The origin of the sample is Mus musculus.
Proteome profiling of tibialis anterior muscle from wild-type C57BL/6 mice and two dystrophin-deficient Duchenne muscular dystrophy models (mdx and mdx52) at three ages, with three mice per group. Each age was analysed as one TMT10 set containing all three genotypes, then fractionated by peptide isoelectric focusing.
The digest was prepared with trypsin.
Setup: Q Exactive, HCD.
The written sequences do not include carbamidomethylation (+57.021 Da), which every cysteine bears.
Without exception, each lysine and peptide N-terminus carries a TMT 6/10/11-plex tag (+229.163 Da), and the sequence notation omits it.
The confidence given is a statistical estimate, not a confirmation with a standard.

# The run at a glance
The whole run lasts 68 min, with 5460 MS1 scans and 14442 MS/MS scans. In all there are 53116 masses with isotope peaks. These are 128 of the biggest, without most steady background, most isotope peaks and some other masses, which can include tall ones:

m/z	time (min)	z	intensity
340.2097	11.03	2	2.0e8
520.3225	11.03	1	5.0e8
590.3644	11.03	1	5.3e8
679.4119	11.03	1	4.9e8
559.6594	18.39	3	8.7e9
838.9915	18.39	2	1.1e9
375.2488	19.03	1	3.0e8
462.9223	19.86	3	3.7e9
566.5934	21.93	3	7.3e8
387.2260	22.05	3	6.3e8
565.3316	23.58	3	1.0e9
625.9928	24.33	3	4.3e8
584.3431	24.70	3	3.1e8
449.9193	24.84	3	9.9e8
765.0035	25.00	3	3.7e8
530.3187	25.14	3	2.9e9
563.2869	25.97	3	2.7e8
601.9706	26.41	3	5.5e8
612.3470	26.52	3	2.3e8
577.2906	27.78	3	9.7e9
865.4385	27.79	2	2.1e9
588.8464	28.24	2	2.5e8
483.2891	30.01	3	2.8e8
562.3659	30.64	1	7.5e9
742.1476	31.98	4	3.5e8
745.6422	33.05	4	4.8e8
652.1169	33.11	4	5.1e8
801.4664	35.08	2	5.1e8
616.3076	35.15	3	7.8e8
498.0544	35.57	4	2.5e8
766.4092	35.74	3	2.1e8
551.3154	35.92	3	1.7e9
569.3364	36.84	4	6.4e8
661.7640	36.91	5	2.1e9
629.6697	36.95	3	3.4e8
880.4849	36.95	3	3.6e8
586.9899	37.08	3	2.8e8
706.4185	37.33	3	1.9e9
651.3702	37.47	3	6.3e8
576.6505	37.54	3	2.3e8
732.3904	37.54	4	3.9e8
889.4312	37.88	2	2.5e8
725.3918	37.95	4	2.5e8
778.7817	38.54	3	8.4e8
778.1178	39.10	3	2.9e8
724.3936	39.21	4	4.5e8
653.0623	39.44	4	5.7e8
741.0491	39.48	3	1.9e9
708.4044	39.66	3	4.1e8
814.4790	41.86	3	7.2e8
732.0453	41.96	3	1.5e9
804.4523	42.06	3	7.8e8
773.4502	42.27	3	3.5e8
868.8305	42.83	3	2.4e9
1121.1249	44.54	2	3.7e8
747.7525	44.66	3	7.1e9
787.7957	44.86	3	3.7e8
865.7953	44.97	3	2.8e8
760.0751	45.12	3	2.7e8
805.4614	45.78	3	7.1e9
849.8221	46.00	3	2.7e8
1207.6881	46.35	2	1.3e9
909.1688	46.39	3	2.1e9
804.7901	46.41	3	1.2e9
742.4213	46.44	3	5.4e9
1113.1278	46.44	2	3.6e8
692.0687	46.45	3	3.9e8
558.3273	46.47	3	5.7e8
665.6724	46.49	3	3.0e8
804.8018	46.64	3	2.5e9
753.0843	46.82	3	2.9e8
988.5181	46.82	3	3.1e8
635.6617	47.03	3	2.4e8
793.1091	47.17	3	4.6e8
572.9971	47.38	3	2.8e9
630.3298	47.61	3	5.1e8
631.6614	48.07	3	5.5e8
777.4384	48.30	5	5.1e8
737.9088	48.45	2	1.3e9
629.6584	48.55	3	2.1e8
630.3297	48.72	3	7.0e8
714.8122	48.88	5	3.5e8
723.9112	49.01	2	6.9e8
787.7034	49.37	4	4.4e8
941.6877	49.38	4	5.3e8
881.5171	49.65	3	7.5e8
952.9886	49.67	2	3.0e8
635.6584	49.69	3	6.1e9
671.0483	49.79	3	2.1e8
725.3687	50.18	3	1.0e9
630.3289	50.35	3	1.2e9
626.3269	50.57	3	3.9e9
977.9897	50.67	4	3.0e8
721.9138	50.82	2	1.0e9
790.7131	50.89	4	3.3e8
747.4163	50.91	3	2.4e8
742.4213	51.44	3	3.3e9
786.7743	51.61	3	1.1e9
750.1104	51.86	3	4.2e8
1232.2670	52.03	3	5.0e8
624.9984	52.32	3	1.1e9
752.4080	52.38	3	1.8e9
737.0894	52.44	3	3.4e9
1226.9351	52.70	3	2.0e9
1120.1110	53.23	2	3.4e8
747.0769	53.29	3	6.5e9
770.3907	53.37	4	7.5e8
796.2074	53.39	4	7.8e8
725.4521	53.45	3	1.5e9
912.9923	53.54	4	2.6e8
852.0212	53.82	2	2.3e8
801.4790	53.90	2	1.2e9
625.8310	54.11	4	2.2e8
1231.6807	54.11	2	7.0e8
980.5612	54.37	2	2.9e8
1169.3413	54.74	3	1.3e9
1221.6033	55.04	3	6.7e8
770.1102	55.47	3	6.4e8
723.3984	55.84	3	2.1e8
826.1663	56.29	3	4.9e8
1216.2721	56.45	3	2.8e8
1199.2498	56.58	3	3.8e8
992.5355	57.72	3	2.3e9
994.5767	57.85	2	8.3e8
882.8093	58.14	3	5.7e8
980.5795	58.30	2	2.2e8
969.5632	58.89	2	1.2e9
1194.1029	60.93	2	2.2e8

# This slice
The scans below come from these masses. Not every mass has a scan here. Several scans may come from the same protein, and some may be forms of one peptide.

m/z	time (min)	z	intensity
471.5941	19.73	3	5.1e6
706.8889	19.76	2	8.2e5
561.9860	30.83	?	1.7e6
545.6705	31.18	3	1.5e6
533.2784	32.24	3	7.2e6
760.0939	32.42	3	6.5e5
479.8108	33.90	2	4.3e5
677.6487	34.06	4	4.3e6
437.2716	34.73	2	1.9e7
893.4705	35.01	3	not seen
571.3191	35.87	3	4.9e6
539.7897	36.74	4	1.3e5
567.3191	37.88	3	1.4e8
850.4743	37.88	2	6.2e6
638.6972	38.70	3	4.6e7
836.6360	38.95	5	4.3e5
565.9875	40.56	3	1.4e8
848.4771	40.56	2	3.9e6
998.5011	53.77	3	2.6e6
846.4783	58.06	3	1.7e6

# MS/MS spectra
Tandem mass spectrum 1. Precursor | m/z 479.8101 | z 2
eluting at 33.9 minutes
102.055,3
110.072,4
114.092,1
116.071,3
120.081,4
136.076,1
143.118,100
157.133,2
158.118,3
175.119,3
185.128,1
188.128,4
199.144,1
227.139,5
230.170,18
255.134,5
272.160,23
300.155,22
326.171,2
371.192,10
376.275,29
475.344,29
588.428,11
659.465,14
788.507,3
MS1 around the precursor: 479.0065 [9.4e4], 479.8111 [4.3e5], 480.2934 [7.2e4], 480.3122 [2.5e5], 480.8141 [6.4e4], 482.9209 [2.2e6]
Ion assignments: nothing assigned
Rank 1: no confident match

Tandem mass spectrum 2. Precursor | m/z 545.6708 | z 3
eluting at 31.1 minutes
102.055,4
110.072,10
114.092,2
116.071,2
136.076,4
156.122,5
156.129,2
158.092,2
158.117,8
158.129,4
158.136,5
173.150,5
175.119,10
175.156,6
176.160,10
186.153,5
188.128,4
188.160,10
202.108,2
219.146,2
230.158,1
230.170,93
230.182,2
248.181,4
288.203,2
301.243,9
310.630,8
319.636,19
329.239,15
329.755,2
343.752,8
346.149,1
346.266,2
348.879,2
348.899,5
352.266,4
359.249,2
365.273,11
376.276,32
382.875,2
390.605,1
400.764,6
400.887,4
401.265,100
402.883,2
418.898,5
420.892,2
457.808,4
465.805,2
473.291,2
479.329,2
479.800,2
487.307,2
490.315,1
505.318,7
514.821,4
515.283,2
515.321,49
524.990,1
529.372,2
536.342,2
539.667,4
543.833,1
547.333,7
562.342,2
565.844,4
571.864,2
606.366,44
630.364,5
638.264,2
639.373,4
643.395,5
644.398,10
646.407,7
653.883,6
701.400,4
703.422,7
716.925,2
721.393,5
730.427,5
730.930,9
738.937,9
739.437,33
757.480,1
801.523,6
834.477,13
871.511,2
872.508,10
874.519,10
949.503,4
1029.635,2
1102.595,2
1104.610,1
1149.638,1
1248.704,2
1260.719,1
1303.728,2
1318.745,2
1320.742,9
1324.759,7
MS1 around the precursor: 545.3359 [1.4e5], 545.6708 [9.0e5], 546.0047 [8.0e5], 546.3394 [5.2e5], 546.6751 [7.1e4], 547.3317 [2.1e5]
Ion assignments: 376.28: y1 +K; 505.32: y2 +E; 606.37: y3 +T; 721.39: y4 +D; 834.48: y5 +L; 949.50: y6 +D; 653.88: y7++ +K; 329.24: b1 +V; 343.75: b2++ +K; 801.52: b3 +D; 401.27: b3++; 457.81: b4++ +L; 1029.64: b5 +D; 515.32: b5++; 565.84: b6++ +T; 630.36: b7++ +E; 359.25: y1-NH3; 487.31: y2-H2O; 301.24: a1; 539.67: precursor-H2O+++; 473.29: internal KD; 701.40: internal KDLD; 102.06: Imm-E; 230.17: cleaved tag
Rank 1: VKDLDTEK [0.99]
Source protein: Plexin-D1 (Plxnd1, Q3UH93)

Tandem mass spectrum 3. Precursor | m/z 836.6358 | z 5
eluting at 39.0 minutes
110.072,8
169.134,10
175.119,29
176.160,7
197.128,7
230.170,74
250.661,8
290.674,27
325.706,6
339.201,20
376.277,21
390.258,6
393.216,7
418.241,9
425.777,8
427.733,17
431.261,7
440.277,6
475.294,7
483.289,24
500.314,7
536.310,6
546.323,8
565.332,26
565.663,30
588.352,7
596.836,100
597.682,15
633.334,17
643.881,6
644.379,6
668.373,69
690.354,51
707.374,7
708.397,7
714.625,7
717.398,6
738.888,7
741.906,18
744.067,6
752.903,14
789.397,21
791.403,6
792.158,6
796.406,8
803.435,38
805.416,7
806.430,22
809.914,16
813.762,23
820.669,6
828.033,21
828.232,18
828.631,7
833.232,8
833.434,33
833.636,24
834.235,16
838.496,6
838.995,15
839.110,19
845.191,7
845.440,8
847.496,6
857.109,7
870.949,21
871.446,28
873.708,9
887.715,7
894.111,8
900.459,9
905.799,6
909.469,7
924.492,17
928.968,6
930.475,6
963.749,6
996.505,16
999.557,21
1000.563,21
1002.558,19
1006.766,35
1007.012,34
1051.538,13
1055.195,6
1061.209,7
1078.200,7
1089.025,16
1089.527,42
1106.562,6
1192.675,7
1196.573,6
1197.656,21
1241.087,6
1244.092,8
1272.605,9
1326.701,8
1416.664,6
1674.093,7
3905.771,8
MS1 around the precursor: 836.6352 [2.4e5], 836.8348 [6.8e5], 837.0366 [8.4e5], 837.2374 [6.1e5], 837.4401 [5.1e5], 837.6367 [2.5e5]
Ion assignments: 175.12: y1 +R; 418.24: y4 +SVG; 633.33: y7 +SGA; 690.35: y8 +G; 803.44: y9 +L; 999.56: y11 +PV; 1197.66: y13 +PT; 1326.70: y14 +E; 741.91: y15++ +R; 806.43: y16++ +E; 870.95: y17++ +E; 1089.03: y21++; 996.51: y27+++; 500.31: b2 +NR; 250.66: b2++; 475.29: b7++; 1192.68: b10 +GAN[Deamidated]; 596.84: b10++; 546.32: b12+++ +SK; 847.50: b13++ +G; 565.33: b13+++; 597.68: b14+++ +P; 668.37: b16+++ +PD; 717.40: b17+++ +F; 813.76: b20+++ +SSD; 393.22: y9-H2O++; 483.29: b2-NH3; 290.67: b3-NH3++; 339.20: b4-NH3++; 431.26: b6-NH3++; 838.50: b13-H2O++; 833.23: precursor-NH3^5; 169.13: internal PV-CO; 197.13: internal PV; 230.17: cleaved tag; 565.66: b13+++ isotope; 833.43: precursor-NH3^5 isotope; 833.64: precursor-NH3^5 2nd isotope; 871.45: y17++ isotope; 1000.56: y11 isotope
Rank 1: NRPPLAAGAN[Deamidated]SKGPPDFSSDEEREPTPVLGSGASVGR [0.98]
Source protein: Lamina-associated polypeptide 2, isoforms alpha/zeta (Tmpo, Q61033)

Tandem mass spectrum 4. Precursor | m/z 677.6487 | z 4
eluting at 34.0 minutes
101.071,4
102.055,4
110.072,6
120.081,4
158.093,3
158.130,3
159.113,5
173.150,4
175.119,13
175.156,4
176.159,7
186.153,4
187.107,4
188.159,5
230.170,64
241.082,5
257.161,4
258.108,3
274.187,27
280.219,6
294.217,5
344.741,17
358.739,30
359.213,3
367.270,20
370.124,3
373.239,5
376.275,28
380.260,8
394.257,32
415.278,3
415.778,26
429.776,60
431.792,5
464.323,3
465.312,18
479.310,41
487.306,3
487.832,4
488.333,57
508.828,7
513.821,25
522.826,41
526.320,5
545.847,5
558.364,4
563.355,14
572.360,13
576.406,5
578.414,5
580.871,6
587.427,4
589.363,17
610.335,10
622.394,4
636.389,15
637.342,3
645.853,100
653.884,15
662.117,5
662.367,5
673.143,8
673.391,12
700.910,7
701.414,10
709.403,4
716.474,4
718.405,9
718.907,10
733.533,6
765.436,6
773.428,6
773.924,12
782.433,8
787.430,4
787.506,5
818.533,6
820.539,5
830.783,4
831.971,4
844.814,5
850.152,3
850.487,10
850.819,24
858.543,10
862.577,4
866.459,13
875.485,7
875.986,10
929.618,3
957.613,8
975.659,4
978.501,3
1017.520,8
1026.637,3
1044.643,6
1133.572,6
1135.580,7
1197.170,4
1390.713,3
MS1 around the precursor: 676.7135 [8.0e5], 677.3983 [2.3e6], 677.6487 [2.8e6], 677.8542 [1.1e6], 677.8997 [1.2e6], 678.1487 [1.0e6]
Ion assignments: 376.28: y1 +K; 733.53: y2 +K; 367.27: y2++; 862.58: y3 +E; 431.79: y3++; 975.66: y4 +L; 488.33: y4++; 545.85: y5++ +D; 589.36: y6++ +S; 653.88: y7++ +E; 718.41: y8++ +E; 782.43: y9++ +Q; 831.97: y10++ +V; 875.49: y11++ +S; 587.43: b1 +K; 294.22: b1++; 716.47: b2 +E; 358.74: b2++; 787.51: b3 +A; 394.26: b3++; 858.54: b4 +A; 429.78: b4++; 957.61: b5 +V; 479.31: b5++; 1044.64: b6 +S; 522.83: b6++; 572.36: b7++ +V; 636.39: b8++ +Q; 700.91: b9++ +E; 765.44: b10++ +E; 866.46: b12++ +SD; 709.40: y8-H2O++; 773.43: y9-H2O++; 773.92: y9-NH3++; 1026.64: b6-H2O; 513.82: b6-H2O++; 563.36: b7-H2O++; 929.62: a5; 673.14: precursor-NH3++++; 159.11: internal VS-CO; 187.11: internal VS; 258.11: internal QE; 487.31: internal EK; 101.07: Imm-Q; 102.06: Imm-E; 230.17: cleaved tag; 673.39: precursor-NH3++++ isotope; 701.41: b9++ isotope; 718.91: y8++ isotope; 875.99: y11++ isotope
Rank 1: KEAAVSVQEESDLEKK picked at isotope +1 [0.99]
Source protein: Cytoplasmic dynein 1 intermediate chain 2 (Dync1i2, O88487)

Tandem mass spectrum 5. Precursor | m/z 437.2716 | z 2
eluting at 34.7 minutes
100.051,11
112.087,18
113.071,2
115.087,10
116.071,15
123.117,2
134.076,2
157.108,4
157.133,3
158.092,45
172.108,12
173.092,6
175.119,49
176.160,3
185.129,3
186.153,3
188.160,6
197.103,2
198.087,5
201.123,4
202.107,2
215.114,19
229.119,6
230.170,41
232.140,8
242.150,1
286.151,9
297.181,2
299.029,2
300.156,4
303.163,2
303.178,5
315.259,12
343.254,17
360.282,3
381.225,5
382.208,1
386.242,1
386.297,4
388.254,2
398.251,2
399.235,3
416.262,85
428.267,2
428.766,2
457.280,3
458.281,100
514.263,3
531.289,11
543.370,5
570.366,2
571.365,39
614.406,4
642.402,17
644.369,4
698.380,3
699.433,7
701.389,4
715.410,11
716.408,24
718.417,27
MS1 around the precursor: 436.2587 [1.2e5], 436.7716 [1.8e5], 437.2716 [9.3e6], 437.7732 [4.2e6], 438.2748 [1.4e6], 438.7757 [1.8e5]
Ion assignments: nothing assigned
Rank 1: unknown

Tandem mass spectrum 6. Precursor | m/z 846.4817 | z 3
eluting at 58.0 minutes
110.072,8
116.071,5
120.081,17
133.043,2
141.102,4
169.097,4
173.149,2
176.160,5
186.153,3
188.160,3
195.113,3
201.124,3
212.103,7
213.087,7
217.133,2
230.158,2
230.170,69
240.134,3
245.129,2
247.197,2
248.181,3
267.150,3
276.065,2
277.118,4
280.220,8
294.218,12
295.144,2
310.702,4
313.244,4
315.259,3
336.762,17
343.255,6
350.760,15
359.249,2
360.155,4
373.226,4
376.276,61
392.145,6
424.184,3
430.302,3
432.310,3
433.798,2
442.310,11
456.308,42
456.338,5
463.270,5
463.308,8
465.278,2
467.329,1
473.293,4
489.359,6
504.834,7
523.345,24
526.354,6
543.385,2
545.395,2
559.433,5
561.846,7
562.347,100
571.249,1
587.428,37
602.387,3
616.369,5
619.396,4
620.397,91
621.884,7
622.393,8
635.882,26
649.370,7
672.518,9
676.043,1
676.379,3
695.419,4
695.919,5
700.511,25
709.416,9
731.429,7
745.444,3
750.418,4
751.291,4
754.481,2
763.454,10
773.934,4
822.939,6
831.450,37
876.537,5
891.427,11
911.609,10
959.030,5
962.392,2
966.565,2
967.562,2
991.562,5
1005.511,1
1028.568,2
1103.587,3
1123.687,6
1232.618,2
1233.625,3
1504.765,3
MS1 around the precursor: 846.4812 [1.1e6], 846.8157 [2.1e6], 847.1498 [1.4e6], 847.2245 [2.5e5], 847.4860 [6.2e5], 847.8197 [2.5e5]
Ion assignments: 376.28: y1 +K; 523.35: y2 +F; 620.40: y3 +P; 310.70: y3++; 763.45: y4 +E[Methyl]; 876.54: y5 +L; 991.56: y6 +D; 587.43: b1 +K; 294.22: b1++; 700.51: b2 +I; 350.76: b2++; 911.61: b4 +PN; 456.31: b4++; 504.83: b5++ +P; 1123.69: b6 +D; 562.35: b6++; 635.88: b7++ +F; 709.42: b8++ +F; 773.93: b9++ +E; 831.45: b10++ +D; 359.25: y1-NH3; 602.39: y3-H2O; 745.44: y4-H2O; 373.23: y4-H2O++; 1103.59: y7-NH3; 822.94: b10-NH3++; 559.43: a1; 672.52: a2; 212.10: internal PN; 213.09: internal PD; 217.13: internal PF-CO; 245.13: internal PF; 267.15: internal FF-CO; 277.12: internal FE; 295.14: internal FF; 360.16: internal PDF; 392.15: internal FED; 424.18: internal FFE; 571.25: internal PNPDF; 751.29: internal PDFFED; 120.08: Imm-F; 230.17: cleaved tag
Rank 1: KIPNPDFFEDLE[Methyl]PFK [0.90]
Source protein: Calnexin (Canx, P35564)

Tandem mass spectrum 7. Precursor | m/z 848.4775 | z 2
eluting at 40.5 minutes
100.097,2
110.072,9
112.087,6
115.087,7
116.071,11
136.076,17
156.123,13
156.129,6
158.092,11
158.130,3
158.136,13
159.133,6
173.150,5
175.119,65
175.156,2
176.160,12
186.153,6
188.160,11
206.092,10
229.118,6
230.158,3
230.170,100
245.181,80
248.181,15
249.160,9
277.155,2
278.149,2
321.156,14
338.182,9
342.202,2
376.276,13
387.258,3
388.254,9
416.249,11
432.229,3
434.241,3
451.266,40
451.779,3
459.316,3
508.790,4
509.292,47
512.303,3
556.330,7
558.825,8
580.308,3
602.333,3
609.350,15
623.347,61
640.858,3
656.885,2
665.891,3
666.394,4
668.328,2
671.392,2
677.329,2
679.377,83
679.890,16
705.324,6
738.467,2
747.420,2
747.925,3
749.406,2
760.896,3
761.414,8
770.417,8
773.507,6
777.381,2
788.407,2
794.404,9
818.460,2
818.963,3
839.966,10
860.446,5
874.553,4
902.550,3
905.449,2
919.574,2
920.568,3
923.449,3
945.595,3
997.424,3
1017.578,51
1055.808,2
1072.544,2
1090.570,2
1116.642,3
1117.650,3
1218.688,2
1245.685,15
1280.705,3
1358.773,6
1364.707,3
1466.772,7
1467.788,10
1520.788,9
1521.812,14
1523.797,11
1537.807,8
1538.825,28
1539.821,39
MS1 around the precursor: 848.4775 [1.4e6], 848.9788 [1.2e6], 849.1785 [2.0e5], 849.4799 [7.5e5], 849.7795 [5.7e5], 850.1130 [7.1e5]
Ion assignments: 175.12: y1 +R; 338.18: y2 +Y; 451.27: y3 +L; 580.31: y4 +E; 679.38: y5 +V; 794.40: y6 +D; 923.45: y7 +E; 1280.71: y8 +K; 640.86: y8++; 416.25: b1 +W; 773.51: b2 +K; 902.55: b3 +E; 1017.58: b4 +D; 509.29: b4++; 1116.64: b5 +V; 558.83: b5++; 1245.69: b6 +E; 623.35: b6++; 1358.77: b7 +L; 679.89: b7++; 761.41: b8++ +Y; 158.09: y1-NH3; 321.16: y2-NH3; 434.24: y3-NH3; 777.38: y6-NH3; 388.25: a1; 874.55: a3; 839.97: precursor-NH3++; 229.12: internal VE; 249.16: internal LY-CO; 277.16: internal LY; 342.20: internal VEL; 602.33: internal KED; 112.09: Imm-R-NH3; 136.08: Imm-Y; 230.17: cleaved tag; 1117.65: b5 isotope
Rank 1: WKEDVELYR [0.99]
Source protein: Apolipoprotein A-I (Apoa1, Q00623)

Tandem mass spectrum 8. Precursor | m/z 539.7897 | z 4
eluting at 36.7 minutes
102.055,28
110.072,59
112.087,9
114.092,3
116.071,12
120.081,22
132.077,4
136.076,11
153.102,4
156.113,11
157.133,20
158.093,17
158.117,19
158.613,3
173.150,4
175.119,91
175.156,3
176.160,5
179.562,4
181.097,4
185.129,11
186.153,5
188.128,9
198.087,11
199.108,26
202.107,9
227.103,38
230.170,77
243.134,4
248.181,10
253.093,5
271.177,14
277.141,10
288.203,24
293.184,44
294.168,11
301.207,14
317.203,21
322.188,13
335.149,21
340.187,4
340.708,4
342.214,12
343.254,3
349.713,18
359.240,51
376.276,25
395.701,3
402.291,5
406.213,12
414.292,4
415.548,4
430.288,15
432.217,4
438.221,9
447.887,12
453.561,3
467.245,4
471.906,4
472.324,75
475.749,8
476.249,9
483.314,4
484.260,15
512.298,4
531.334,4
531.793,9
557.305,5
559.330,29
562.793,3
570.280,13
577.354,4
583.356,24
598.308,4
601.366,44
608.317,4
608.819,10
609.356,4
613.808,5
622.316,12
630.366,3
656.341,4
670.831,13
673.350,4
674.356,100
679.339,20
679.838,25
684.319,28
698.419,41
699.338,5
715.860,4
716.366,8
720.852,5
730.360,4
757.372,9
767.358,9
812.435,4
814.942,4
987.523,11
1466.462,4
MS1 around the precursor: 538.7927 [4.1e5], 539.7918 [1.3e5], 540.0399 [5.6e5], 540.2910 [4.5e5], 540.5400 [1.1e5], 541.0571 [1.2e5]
Ion assignments: 175.12: y1 +R; 288.20: y2 +I; 359.24: y3 +A; 472.32: y4 +I; 601.37: y5 +E; 698.42: y6 +P; 349.71: y6++; 317.20: b1 +S; 430.29: b2 +L; 559.33: b3 +E; 674.36: b4 +D; 406.21: b5++ +H; 484.26: b6++ +R; 622.32: b8++ +FE; 679.34: b9++ +N; 158.09: y1-NH3; 271.18: y2-NH3; 342.21: y3-NH3; 583.36: y5-H2O; 340.71: y6-H2O++; 656.34: b4-H2O; 475.75: b6-NH3++; 613.81: b8-NH3++; 670.83: b9-NH3++; 720.85: b10-H2O++; 402.29: a2; 531.33: a3; 157.13: internal IA-CO; 181.10: internal TP-H2O; 185.13: internal IA; 199.11: internal TP; 227.10: internal PE; 243.13: internal LE; 253.09: internal DH; 294.17: internal HR; 340.19: internal PEI; 570.28: internal HRFE; 102.06: Imm-E; 110.07: Imm-H; 112.09: Imm-R-NH3; 120.08: Imm-F; 230.17: cleaved tag; 476.25: b6-NH3++ isotope; 679.84: b9++ isotope
Rank 1: SLEDHRFENTPEIAIR [0.99]
Source protein: Plexin-D1 (Plxnd1, Q3UH93)

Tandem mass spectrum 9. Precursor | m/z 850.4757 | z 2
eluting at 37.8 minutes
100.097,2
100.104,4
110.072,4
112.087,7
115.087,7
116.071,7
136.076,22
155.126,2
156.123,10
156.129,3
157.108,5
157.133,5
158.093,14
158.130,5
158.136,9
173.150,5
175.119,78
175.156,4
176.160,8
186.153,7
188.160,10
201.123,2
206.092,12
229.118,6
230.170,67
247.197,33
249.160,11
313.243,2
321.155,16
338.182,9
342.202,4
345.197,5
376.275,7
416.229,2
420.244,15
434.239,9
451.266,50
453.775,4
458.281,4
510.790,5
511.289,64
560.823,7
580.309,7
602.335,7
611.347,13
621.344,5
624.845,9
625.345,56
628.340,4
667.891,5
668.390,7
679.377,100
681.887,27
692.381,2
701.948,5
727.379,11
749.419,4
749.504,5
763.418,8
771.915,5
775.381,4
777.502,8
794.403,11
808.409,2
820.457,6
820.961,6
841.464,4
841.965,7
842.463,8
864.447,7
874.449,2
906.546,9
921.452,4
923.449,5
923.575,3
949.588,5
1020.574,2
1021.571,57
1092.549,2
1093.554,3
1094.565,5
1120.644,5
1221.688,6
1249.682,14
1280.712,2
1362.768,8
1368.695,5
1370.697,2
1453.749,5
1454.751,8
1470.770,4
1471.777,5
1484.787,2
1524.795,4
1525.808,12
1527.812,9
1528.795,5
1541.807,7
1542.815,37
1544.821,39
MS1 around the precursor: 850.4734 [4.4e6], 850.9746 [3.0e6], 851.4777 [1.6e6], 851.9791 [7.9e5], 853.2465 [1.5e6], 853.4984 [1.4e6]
Relative to scan 7, this peptide measures about 4.00 Da heavier. Shared peaks include scan 7's y1, y2, y3, y4, y5, y6, y7 and y8. Shifted by that mass, divided by the ion's charge: that scan's b1 to 420.24, b2 to 777.50, b3 to 906.55, b4 to 1021.57, b4++ to 511.29.
Ion assignments: 175.12: y1 +R; 338.18: y2 +Y; 451.27: y3 +L; 580.31: y4 +E; 679.38: y5 +V; 794.40: y6 +D; 923.45: y7 +E; 1280.71: y8 +K; 420.24: b1 +W[Trp->Kynurenin]; 777.50: b2 +K; 906.55: b3 +E; 1021.57: b4 +D; 511.29: b4++; 1120.64: b5 +V; 560.82: b5++; 1249.68: b6 +E; 625.35: b6++; 1362.77: b7 +L; 681.89: b7++; 763.42: b8++ +Y; 157.11: y1-H2O; 158.09: y1-NH3; 321.16: y2-NH3; 434.24: y3-NH3; 749.50: a2; 1221.69: a6; 841.46: precursor-H2O++; 841.97: precursor-NH3++; 201.12: internal VE-CO; 229.12: internal VE; 342.20: internal VEL; 602.34: internal KED; 112.09: Imm-R-NH3; 136.08: Imm-Y; 230.17: cleaved tag; 842.46: precursor-NH3++ isotope
Rank 1: W[Trp->Kynurenin]KEDVELYR [0.90]
Source protein: Apolipoprotein A-I (Apoa1, Q00623)

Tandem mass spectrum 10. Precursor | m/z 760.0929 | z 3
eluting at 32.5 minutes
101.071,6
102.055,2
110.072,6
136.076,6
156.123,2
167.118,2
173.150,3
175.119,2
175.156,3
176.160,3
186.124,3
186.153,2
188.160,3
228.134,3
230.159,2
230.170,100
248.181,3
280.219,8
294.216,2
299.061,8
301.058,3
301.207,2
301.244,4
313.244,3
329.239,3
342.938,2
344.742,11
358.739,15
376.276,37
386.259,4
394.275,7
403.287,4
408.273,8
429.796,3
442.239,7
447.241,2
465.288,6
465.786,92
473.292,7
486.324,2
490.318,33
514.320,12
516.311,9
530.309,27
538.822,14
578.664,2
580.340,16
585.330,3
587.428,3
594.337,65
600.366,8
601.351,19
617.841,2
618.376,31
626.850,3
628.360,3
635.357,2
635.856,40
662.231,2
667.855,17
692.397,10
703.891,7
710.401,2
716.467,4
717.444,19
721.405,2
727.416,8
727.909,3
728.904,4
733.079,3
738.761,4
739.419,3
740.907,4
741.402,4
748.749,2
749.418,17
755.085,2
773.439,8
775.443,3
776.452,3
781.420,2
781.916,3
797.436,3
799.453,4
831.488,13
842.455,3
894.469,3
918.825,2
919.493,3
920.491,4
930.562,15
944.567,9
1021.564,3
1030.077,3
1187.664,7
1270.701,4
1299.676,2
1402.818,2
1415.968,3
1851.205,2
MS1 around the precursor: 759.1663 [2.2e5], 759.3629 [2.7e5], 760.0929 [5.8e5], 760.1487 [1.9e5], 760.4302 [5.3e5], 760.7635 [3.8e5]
Ion assignments: 376.28: y1 +K; 490.32: y2 +N; 618.38: y3 +Q; 717.44: y4 +V; 831.49: y5 +N; 944.57: y6 +L; 587.43: b1 +K; 294.22: b1++; 716.47: b2 +E; 358.74: b2++; 408.27: b3++ +V; 930.56: b4 +D; 465.79: b4++; 530.31: b5++ +E; 1187.66: b6 +Q; 594.34: b6++; 667.86: b7++ +M[Oxidation]; 781.42: b9++ +LN; 473.29: y2-NH3; 600.37: y3-H2O; 601.35: y3-NH3; 585.33: b6-H2O++; 1270.70: b7-CH4SO; 738.76: precursor-CH4SO+++; 228.13: internal LN; 101.07: Imm-Q; 102.06: Imm-E; 230.17: cleaved tag; 781.92: b9++ isotope
Rank 1: KEVDEQM[Oxidation]LNVQNK [0.99]
Source protein: Tubulin beta-4B chain (Tubb4b, P68372) (or a close relative)

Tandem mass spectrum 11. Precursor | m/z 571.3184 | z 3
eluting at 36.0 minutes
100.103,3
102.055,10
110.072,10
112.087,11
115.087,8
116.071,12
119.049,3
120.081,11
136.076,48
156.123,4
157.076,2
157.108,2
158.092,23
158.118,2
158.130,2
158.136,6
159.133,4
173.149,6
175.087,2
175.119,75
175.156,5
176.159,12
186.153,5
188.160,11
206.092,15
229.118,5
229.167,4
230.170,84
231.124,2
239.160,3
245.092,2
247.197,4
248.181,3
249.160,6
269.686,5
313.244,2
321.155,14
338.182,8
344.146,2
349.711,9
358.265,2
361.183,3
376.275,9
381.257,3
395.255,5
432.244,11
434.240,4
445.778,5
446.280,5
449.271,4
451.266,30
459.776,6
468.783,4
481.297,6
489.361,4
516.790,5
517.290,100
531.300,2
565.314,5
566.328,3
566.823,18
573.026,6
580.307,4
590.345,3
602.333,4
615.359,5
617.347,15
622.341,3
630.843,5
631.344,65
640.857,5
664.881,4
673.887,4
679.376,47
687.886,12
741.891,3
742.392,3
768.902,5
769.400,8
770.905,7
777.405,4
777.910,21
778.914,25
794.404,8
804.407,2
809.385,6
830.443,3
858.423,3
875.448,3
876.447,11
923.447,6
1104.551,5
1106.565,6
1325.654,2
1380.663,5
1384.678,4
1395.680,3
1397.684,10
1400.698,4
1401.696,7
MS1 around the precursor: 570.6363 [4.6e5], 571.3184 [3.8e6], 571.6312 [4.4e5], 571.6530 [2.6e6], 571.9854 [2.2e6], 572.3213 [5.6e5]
Relative to scan 7, the neutral mass is about 15.99 Da heavier. Recurring here: that scan's y1, y2, y3, y4, y5, y6, y7 and y8++. Shifted by that mass, divided by the ion's charge: scan 7's b1 to 432.24, b4++ to 517.29, b5++ to 566.82, b6++ to 631.34, b7++ to 687.89.
Ion assignments: 175.12: y1 +R; 338.18: y2 +Y; 451.27: y3 +L; 580.31: y4 +E; 679.38: y5 +V; 794.40: y6 +D; 923.45: y7 +E; 640.86: y8++ +K; 432.24: b1 +W[Oxidation]; 395.26: b2++ +K; 459.78: b3++ +E; 517.29: b4++ +D; 566.82: b5++ +V; 631.34: b6++ +E; 687.89: b7++ +L; 157.11: y1-H2O; 158.09: y1-NH3; 321.16: y2-NH3; 434.24: y3-NH3; 622.34: b6-H2O++; 565.31: precursor-H2O+++; 229.12: internal VE; 344.15: internal EDV; 602.33: internal KED; 102.06: Imm-E; 112.09: Imm-R-NH3; 136.08: Imm-Y; 230.17: cleaved tag
Rank 1: W[Oxidation]KEDVELYR [0.90]
Source protein: Apolipoprotein A-I (Apoa1, Q00623)

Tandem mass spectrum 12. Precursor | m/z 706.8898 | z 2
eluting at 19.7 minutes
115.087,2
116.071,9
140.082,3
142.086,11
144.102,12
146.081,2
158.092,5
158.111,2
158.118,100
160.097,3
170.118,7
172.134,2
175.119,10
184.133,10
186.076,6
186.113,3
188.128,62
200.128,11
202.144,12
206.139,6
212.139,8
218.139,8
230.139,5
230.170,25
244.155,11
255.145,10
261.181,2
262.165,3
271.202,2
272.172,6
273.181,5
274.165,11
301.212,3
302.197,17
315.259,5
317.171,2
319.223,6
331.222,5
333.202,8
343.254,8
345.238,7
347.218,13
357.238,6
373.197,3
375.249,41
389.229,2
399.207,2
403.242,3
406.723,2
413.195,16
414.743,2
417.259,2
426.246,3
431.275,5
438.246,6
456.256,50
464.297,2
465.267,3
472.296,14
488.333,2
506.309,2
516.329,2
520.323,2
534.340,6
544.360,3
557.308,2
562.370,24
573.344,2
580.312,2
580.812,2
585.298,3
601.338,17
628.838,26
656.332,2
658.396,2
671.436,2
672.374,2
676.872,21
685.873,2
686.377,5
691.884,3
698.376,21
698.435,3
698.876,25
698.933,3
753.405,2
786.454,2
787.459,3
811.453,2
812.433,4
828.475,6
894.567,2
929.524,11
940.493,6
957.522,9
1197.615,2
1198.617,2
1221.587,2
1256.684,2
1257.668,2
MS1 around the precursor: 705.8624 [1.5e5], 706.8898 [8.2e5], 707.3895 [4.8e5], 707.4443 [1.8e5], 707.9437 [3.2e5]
Ion assignments: 175.12: y1 +R; 272.17: y2 +P; 456.26: y4 +PS; 585.30: y5 +E; 812.43: y7 +AR; 406.72: y7++; 343.25: b1 +L; 472.30: b2 +E; 601.34: b3 +E; 672.37: b4 +A; 828.48: b5 +R; 414.74: b5++; 957.52: b6 +E; 158.09: y1-NH3; 255.15: y2-NH3; 438.25: y4-H2O; 811.45: b5-NH3; 940.49: b6-NH3; 315.26: a1; 573.34: a3; 929.52: a6; 698.38: precursor-NH3++; 230.17: cleaved tag; 698.88: precursor-NH3++ isotope
Rank 1: LEEAREPSPR [0.99]
Source protein: Intermembrane lipid transfer protein VPS13A (Vps13a, Q5H8C4)

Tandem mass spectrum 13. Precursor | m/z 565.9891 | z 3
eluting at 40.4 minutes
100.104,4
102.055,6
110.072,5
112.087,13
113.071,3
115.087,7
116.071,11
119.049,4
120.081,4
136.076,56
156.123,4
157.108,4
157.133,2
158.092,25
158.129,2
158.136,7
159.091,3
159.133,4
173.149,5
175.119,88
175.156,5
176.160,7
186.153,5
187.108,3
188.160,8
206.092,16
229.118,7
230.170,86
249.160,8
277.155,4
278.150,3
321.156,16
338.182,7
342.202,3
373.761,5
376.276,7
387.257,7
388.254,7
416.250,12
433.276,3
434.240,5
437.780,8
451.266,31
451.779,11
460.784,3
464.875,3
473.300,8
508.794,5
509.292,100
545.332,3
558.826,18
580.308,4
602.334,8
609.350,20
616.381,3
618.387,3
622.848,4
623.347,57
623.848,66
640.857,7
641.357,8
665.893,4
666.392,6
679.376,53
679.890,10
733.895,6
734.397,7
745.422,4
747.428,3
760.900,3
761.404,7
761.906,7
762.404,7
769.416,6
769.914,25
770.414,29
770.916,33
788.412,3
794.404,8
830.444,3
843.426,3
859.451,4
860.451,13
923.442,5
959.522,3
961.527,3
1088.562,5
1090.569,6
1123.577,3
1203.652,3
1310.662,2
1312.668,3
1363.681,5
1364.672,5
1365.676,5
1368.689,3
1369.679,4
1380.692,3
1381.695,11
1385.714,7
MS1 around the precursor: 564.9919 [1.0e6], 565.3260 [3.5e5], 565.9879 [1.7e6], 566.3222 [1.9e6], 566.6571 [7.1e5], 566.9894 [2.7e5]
Same neutral mass as scan 7, in a different charge state and at about the same time. Shared peaks include that scan's y1, y2, y3, y4, y5, y6, y7 and y8++.
Ion assignments: 175.12: y1 +R; 338.18: y2 +Y; 451.27: y3 +L; 580.31: y4 +E; 679.38: y5 +V; 794.40: y6 +D; 923.44: y7 +E; 640.86: y8++ +K; 416.25: b1 +W; 387.26: b2++ +K; 451.78: b3++ +E; 509.29: b4++ +D; 558.83: b5++ +V; 623.35: b6++ +E; 679.89: b7++ +L; 157.11: y1-H2O; 158.09: y1-NH3; 321.16: y2-NH3; 434.24: y3-NH3; 388.25: a1; 229.12: internal VE; 249.16: internal LY-CO; 277.16: internal LY; 342.20: internal VEL; 602.33: internal KED; 102.06: Imm-E; 112.09: Imm-R-NH3; 136.08: Imm-Y; 159.09: Imm-W; 230.17: cleaved tag; 623.85: b6++ isotope; 641.36: y8++ isotope
Rank 1: WKEDVELYR [0.99]
Source protein: Apolipoprotein A-I (Apoa1, Q00623)

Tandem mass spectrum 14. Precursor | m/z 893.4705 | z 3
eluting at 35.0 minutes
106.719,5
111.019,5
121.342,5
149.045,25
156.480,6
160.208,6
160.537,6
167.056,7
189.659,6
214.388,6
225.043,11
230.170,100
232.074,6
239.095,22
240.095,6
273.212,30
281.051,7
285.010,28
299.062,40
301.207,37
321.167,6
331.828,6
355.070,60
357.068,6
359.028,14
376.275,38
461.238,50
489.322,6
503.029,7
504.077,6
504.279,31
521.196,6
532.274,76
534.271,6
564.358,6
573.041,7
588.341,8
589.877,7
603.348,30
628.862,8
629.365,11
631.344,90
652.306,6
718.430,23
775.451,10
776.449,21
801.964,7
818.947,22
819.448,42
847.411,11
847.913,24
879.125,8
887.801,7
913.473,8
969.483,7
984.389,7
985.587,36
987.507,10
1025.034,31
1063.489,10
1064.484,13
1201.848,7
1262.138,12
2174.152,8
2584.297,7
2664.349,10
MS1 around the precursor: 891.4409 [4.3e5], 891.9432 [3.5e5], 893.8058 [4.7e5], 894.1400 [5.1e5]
Ion assignments: 376.28: y1 +K; 564.36: y3 +ST; 718.43: y5 +PG; 775.45: y6 +G; 985.59: y8 +PL; 628.86: y10++ +RD; 818.95: y14++; 301.21: b1 +A; 461.24: b2 +C; 532.27: b3 +A; 631.34: b4 +V; 913.47: b7 +PGQ; 847.41: b14++; 273.21: a1; 504.28: a3; 603.35: a4; 887.80: precursor-NH3+++; 232.07: internal CA; 230.17: cleaved tag; 629.37: y10++ isotope; 819.45: y14++ isotope
Rank 1: ACAVPGQEGPPERDPLGPGSTK [0.99]
Source protein: Rho guanine nucleotide exchange factor 25 (Arhgef25, Q9CWR0)

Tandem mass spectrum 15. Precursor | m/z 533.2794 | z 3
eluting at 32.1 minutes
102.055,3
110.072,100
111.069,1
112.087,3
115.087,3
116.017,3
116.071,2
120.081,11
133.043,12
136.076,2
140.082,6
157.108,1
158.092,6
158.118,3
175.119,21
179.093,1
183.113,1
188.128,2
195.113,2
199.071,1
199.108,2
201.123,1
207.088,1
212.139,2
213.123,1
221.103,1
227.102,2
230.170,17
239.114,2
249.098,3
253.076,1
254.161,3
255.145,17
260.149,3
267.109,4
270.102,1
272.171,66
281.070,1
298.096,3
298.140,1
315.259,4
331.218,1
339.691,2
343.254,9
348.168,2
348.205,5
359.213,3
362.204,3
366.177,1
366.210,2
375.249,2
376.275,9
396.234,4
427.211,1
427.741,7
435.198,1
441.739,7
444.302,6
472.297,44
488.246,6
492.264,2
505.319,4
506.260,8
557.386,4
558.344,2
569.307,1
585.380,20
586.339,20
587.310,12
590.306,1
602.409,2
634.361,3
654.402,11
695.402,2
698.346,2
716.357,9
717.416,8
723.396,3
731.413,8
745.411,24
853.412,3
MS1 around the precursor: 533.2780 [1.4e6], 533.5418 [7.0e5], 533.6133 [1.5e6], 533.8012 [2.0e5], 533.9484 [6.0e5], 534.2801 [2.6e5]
Ion assignments: 175.12: y1 +R; 272.17: y2 +P; 488.25: y4 +SE; 587.31: y5 +V; 716.36: y6 +E; 853.41: y7 +H; 427.21: y7++; 343.25: b1 +L; 472.30: b2 +E; 585.38: b3 +I; 745.41: b4 +C; 441.74: b5++ +H; 506.26: b6++ +E; 157.11: y1-H2O; 158.09: y1-NH3; 254.16: y2-H2O; 255.15: y2-NH3; 569.31: y5-H2O; 698.35: y6-H2O; 590.31: b8-H2O++; 315.26: a1; 444.30: a2; 557.39: a3; 717.42: a4; 199.11: internal EP-CO; 227.10: internal EP; 239.11: internal HE-CO; 249.10: internal HE-H2O; 267.11: internal HE; 270.10: internal CH-CO; 298.10: internal CH; 348.17: internal HEV-H2O; 366.18: internal HEV; 102.06: Imm-E; 110.07: Imm-H; 112.09: Imm-R-NH3; 133.04: Imm-C(cam); 230.17: cleaved tag
Rank 1: LEICHEVSEPR [0.99]
Source protein: Stonin-2 (Ston2, Q8BZ60)

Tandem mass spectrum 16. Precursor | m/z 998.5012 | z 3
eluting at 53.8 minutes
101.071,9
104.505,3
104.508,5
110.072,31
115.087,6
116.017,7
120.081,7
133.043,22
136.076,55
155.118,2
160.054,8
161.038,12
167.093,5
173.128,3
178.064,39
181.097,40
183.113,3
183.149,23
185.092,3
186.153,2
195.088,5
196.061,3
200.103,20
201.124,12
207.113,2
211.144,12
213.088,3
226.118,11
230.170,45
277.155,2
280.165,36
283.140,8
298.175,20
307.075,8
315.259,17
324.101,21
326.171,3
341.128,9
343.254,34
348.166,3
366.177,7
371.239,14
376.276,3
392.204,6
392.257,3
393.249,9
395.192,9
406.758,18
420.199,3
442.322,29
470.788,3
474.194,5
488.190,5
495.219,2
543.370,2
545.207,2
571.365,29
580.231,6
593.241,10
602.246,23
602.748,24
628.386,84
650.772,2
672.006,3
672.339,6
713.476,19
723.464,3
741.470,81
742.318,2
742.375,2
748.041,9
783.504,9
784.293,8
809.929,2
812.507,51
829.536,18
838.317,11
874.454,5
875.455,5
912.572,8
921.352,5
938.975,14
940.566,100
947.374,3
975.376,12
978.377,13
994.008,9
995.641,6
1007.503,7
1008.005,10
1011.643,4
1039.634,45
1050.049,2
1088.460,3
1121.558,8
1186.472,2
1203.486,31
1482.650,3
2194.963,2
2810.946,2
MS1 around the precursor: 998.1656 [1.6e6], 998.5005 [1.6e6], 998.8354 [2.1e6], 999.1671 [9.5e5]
Ion assignments: 343.25: b1 +L; 442.32: b2 +V; 571.37: b3 +E; 628.39: b4 +G; 741.47: b5 +L; 812.51: b6 +A; 940.57: b7 +Q; 1039.63: b8 +V; 809.93: b13++; 874.45: b14++ +E; 938.98: b15++ +E; 1007.50: b16++ +H; 1121.56: b18++ +LD; 161.04: y1-H2O; 324.10: y2-H2O; 723.46: b5-H2O; 315.26: a1; 543.37: a3; 713.48: a5; 912.57: a7; 1011.64: a8; 167.09: internal GH-CO; 173.13: internal LS-CO; 183.11: internal LS-H2O; 183.15: internal PL-CO; 185.09: internal DP-CO; 195.09: internal GH; 200.10: internal AQ; 201.12: internal LS; 211.14: internal PL; 213.09: internal DP; 226.12: internal PQ; 277.16: internal IY; 280.17: internal PLS-H2O; 283.14: internal PQG; 298.18: internal PLS; 326.17: internal LDP; 366.18: internal HLD; 420.20: internal PQGH; 495.22: internal EHLD; 580.23: internal PQGHC; 101.07: Imm-Q; 110.07: Imm-H; 133.04: Imm-C(cam); 136.08: Imm-Y; 230.17: cleaved tag; 1008.01: b16++ isotope
Rank 1: LVEGLAQVPQGHCEEHLDPLSIYC [0.90]
Source protein: Tripartite motif-containing protein 72 (Trim72, Q1XH17)

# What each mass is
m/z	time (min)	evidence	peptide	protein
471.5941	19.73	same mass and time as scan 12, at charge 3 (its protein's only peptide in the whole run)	LEEAREPSPR	Vps13a (rests on one peptide)
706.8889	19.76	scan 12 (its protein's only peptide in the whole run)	LEEAREPSPR	Vps13a (rests on one peptide)
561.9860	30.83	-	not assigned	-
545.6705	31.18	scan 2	VKDLDTEK	Plxnd1
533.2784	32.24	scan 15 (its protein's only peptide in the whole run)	LEICHEVSEPR	Ston2 (rests on one peptide)
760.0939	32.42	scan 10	KEVDEQM[Oxidation]LNVQNK	Tubb4b (or a close relative)
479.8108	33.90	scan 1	not assigned	-
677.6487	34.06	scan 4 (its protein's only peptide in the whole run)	KEAAVSVQEESDLEKK picked at isotope +1	Dync1i2 (rests on one peptide)
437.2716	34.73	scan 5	not assigned	-
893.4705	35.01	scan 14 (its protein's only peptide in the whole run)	ACAVPGQEGPPERDPLGPGSTK	Arhgef25 (rests on one peptide)
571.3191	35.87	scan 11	W[Oxidation]KEDVELYR	Apoa1
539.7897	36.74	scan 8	SLEDHRFENTPEIAIR	Plxnd1
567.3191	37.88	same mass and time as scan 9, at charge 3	W[Trp->Kynurenin]KEDVELYR	Apoa1
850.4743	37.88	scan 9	W[Trp->Kynurenin]KEDVELYR	Apoa1
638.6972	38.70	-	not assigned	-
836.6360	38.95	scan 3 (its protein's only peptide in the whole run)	NRPPLAAGAN[Deamidated]SKGPPDFSSDEEREPTPVLGSGASVGR	Tmpo (rests on one peptide)
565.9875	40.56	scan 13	WKEDVELYR	Apoa1
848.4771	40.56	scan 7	WKEDVELYR	Apoa1
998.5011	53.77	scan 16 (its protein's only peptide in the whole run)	LVEGLAQVPQGHCEEHLDPLSIYC	Trim72 (rests on one peptide)
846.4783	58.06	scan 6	KIPNPDFFEDLE[Methyl]PFK	Canx

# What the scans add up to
- Scans 2 and 8: 2 peptides of Plexin-D1 (Plxnd1, Q3UH93). These scans cover residues 228-243 and 1665-1672 of its 1925 residues.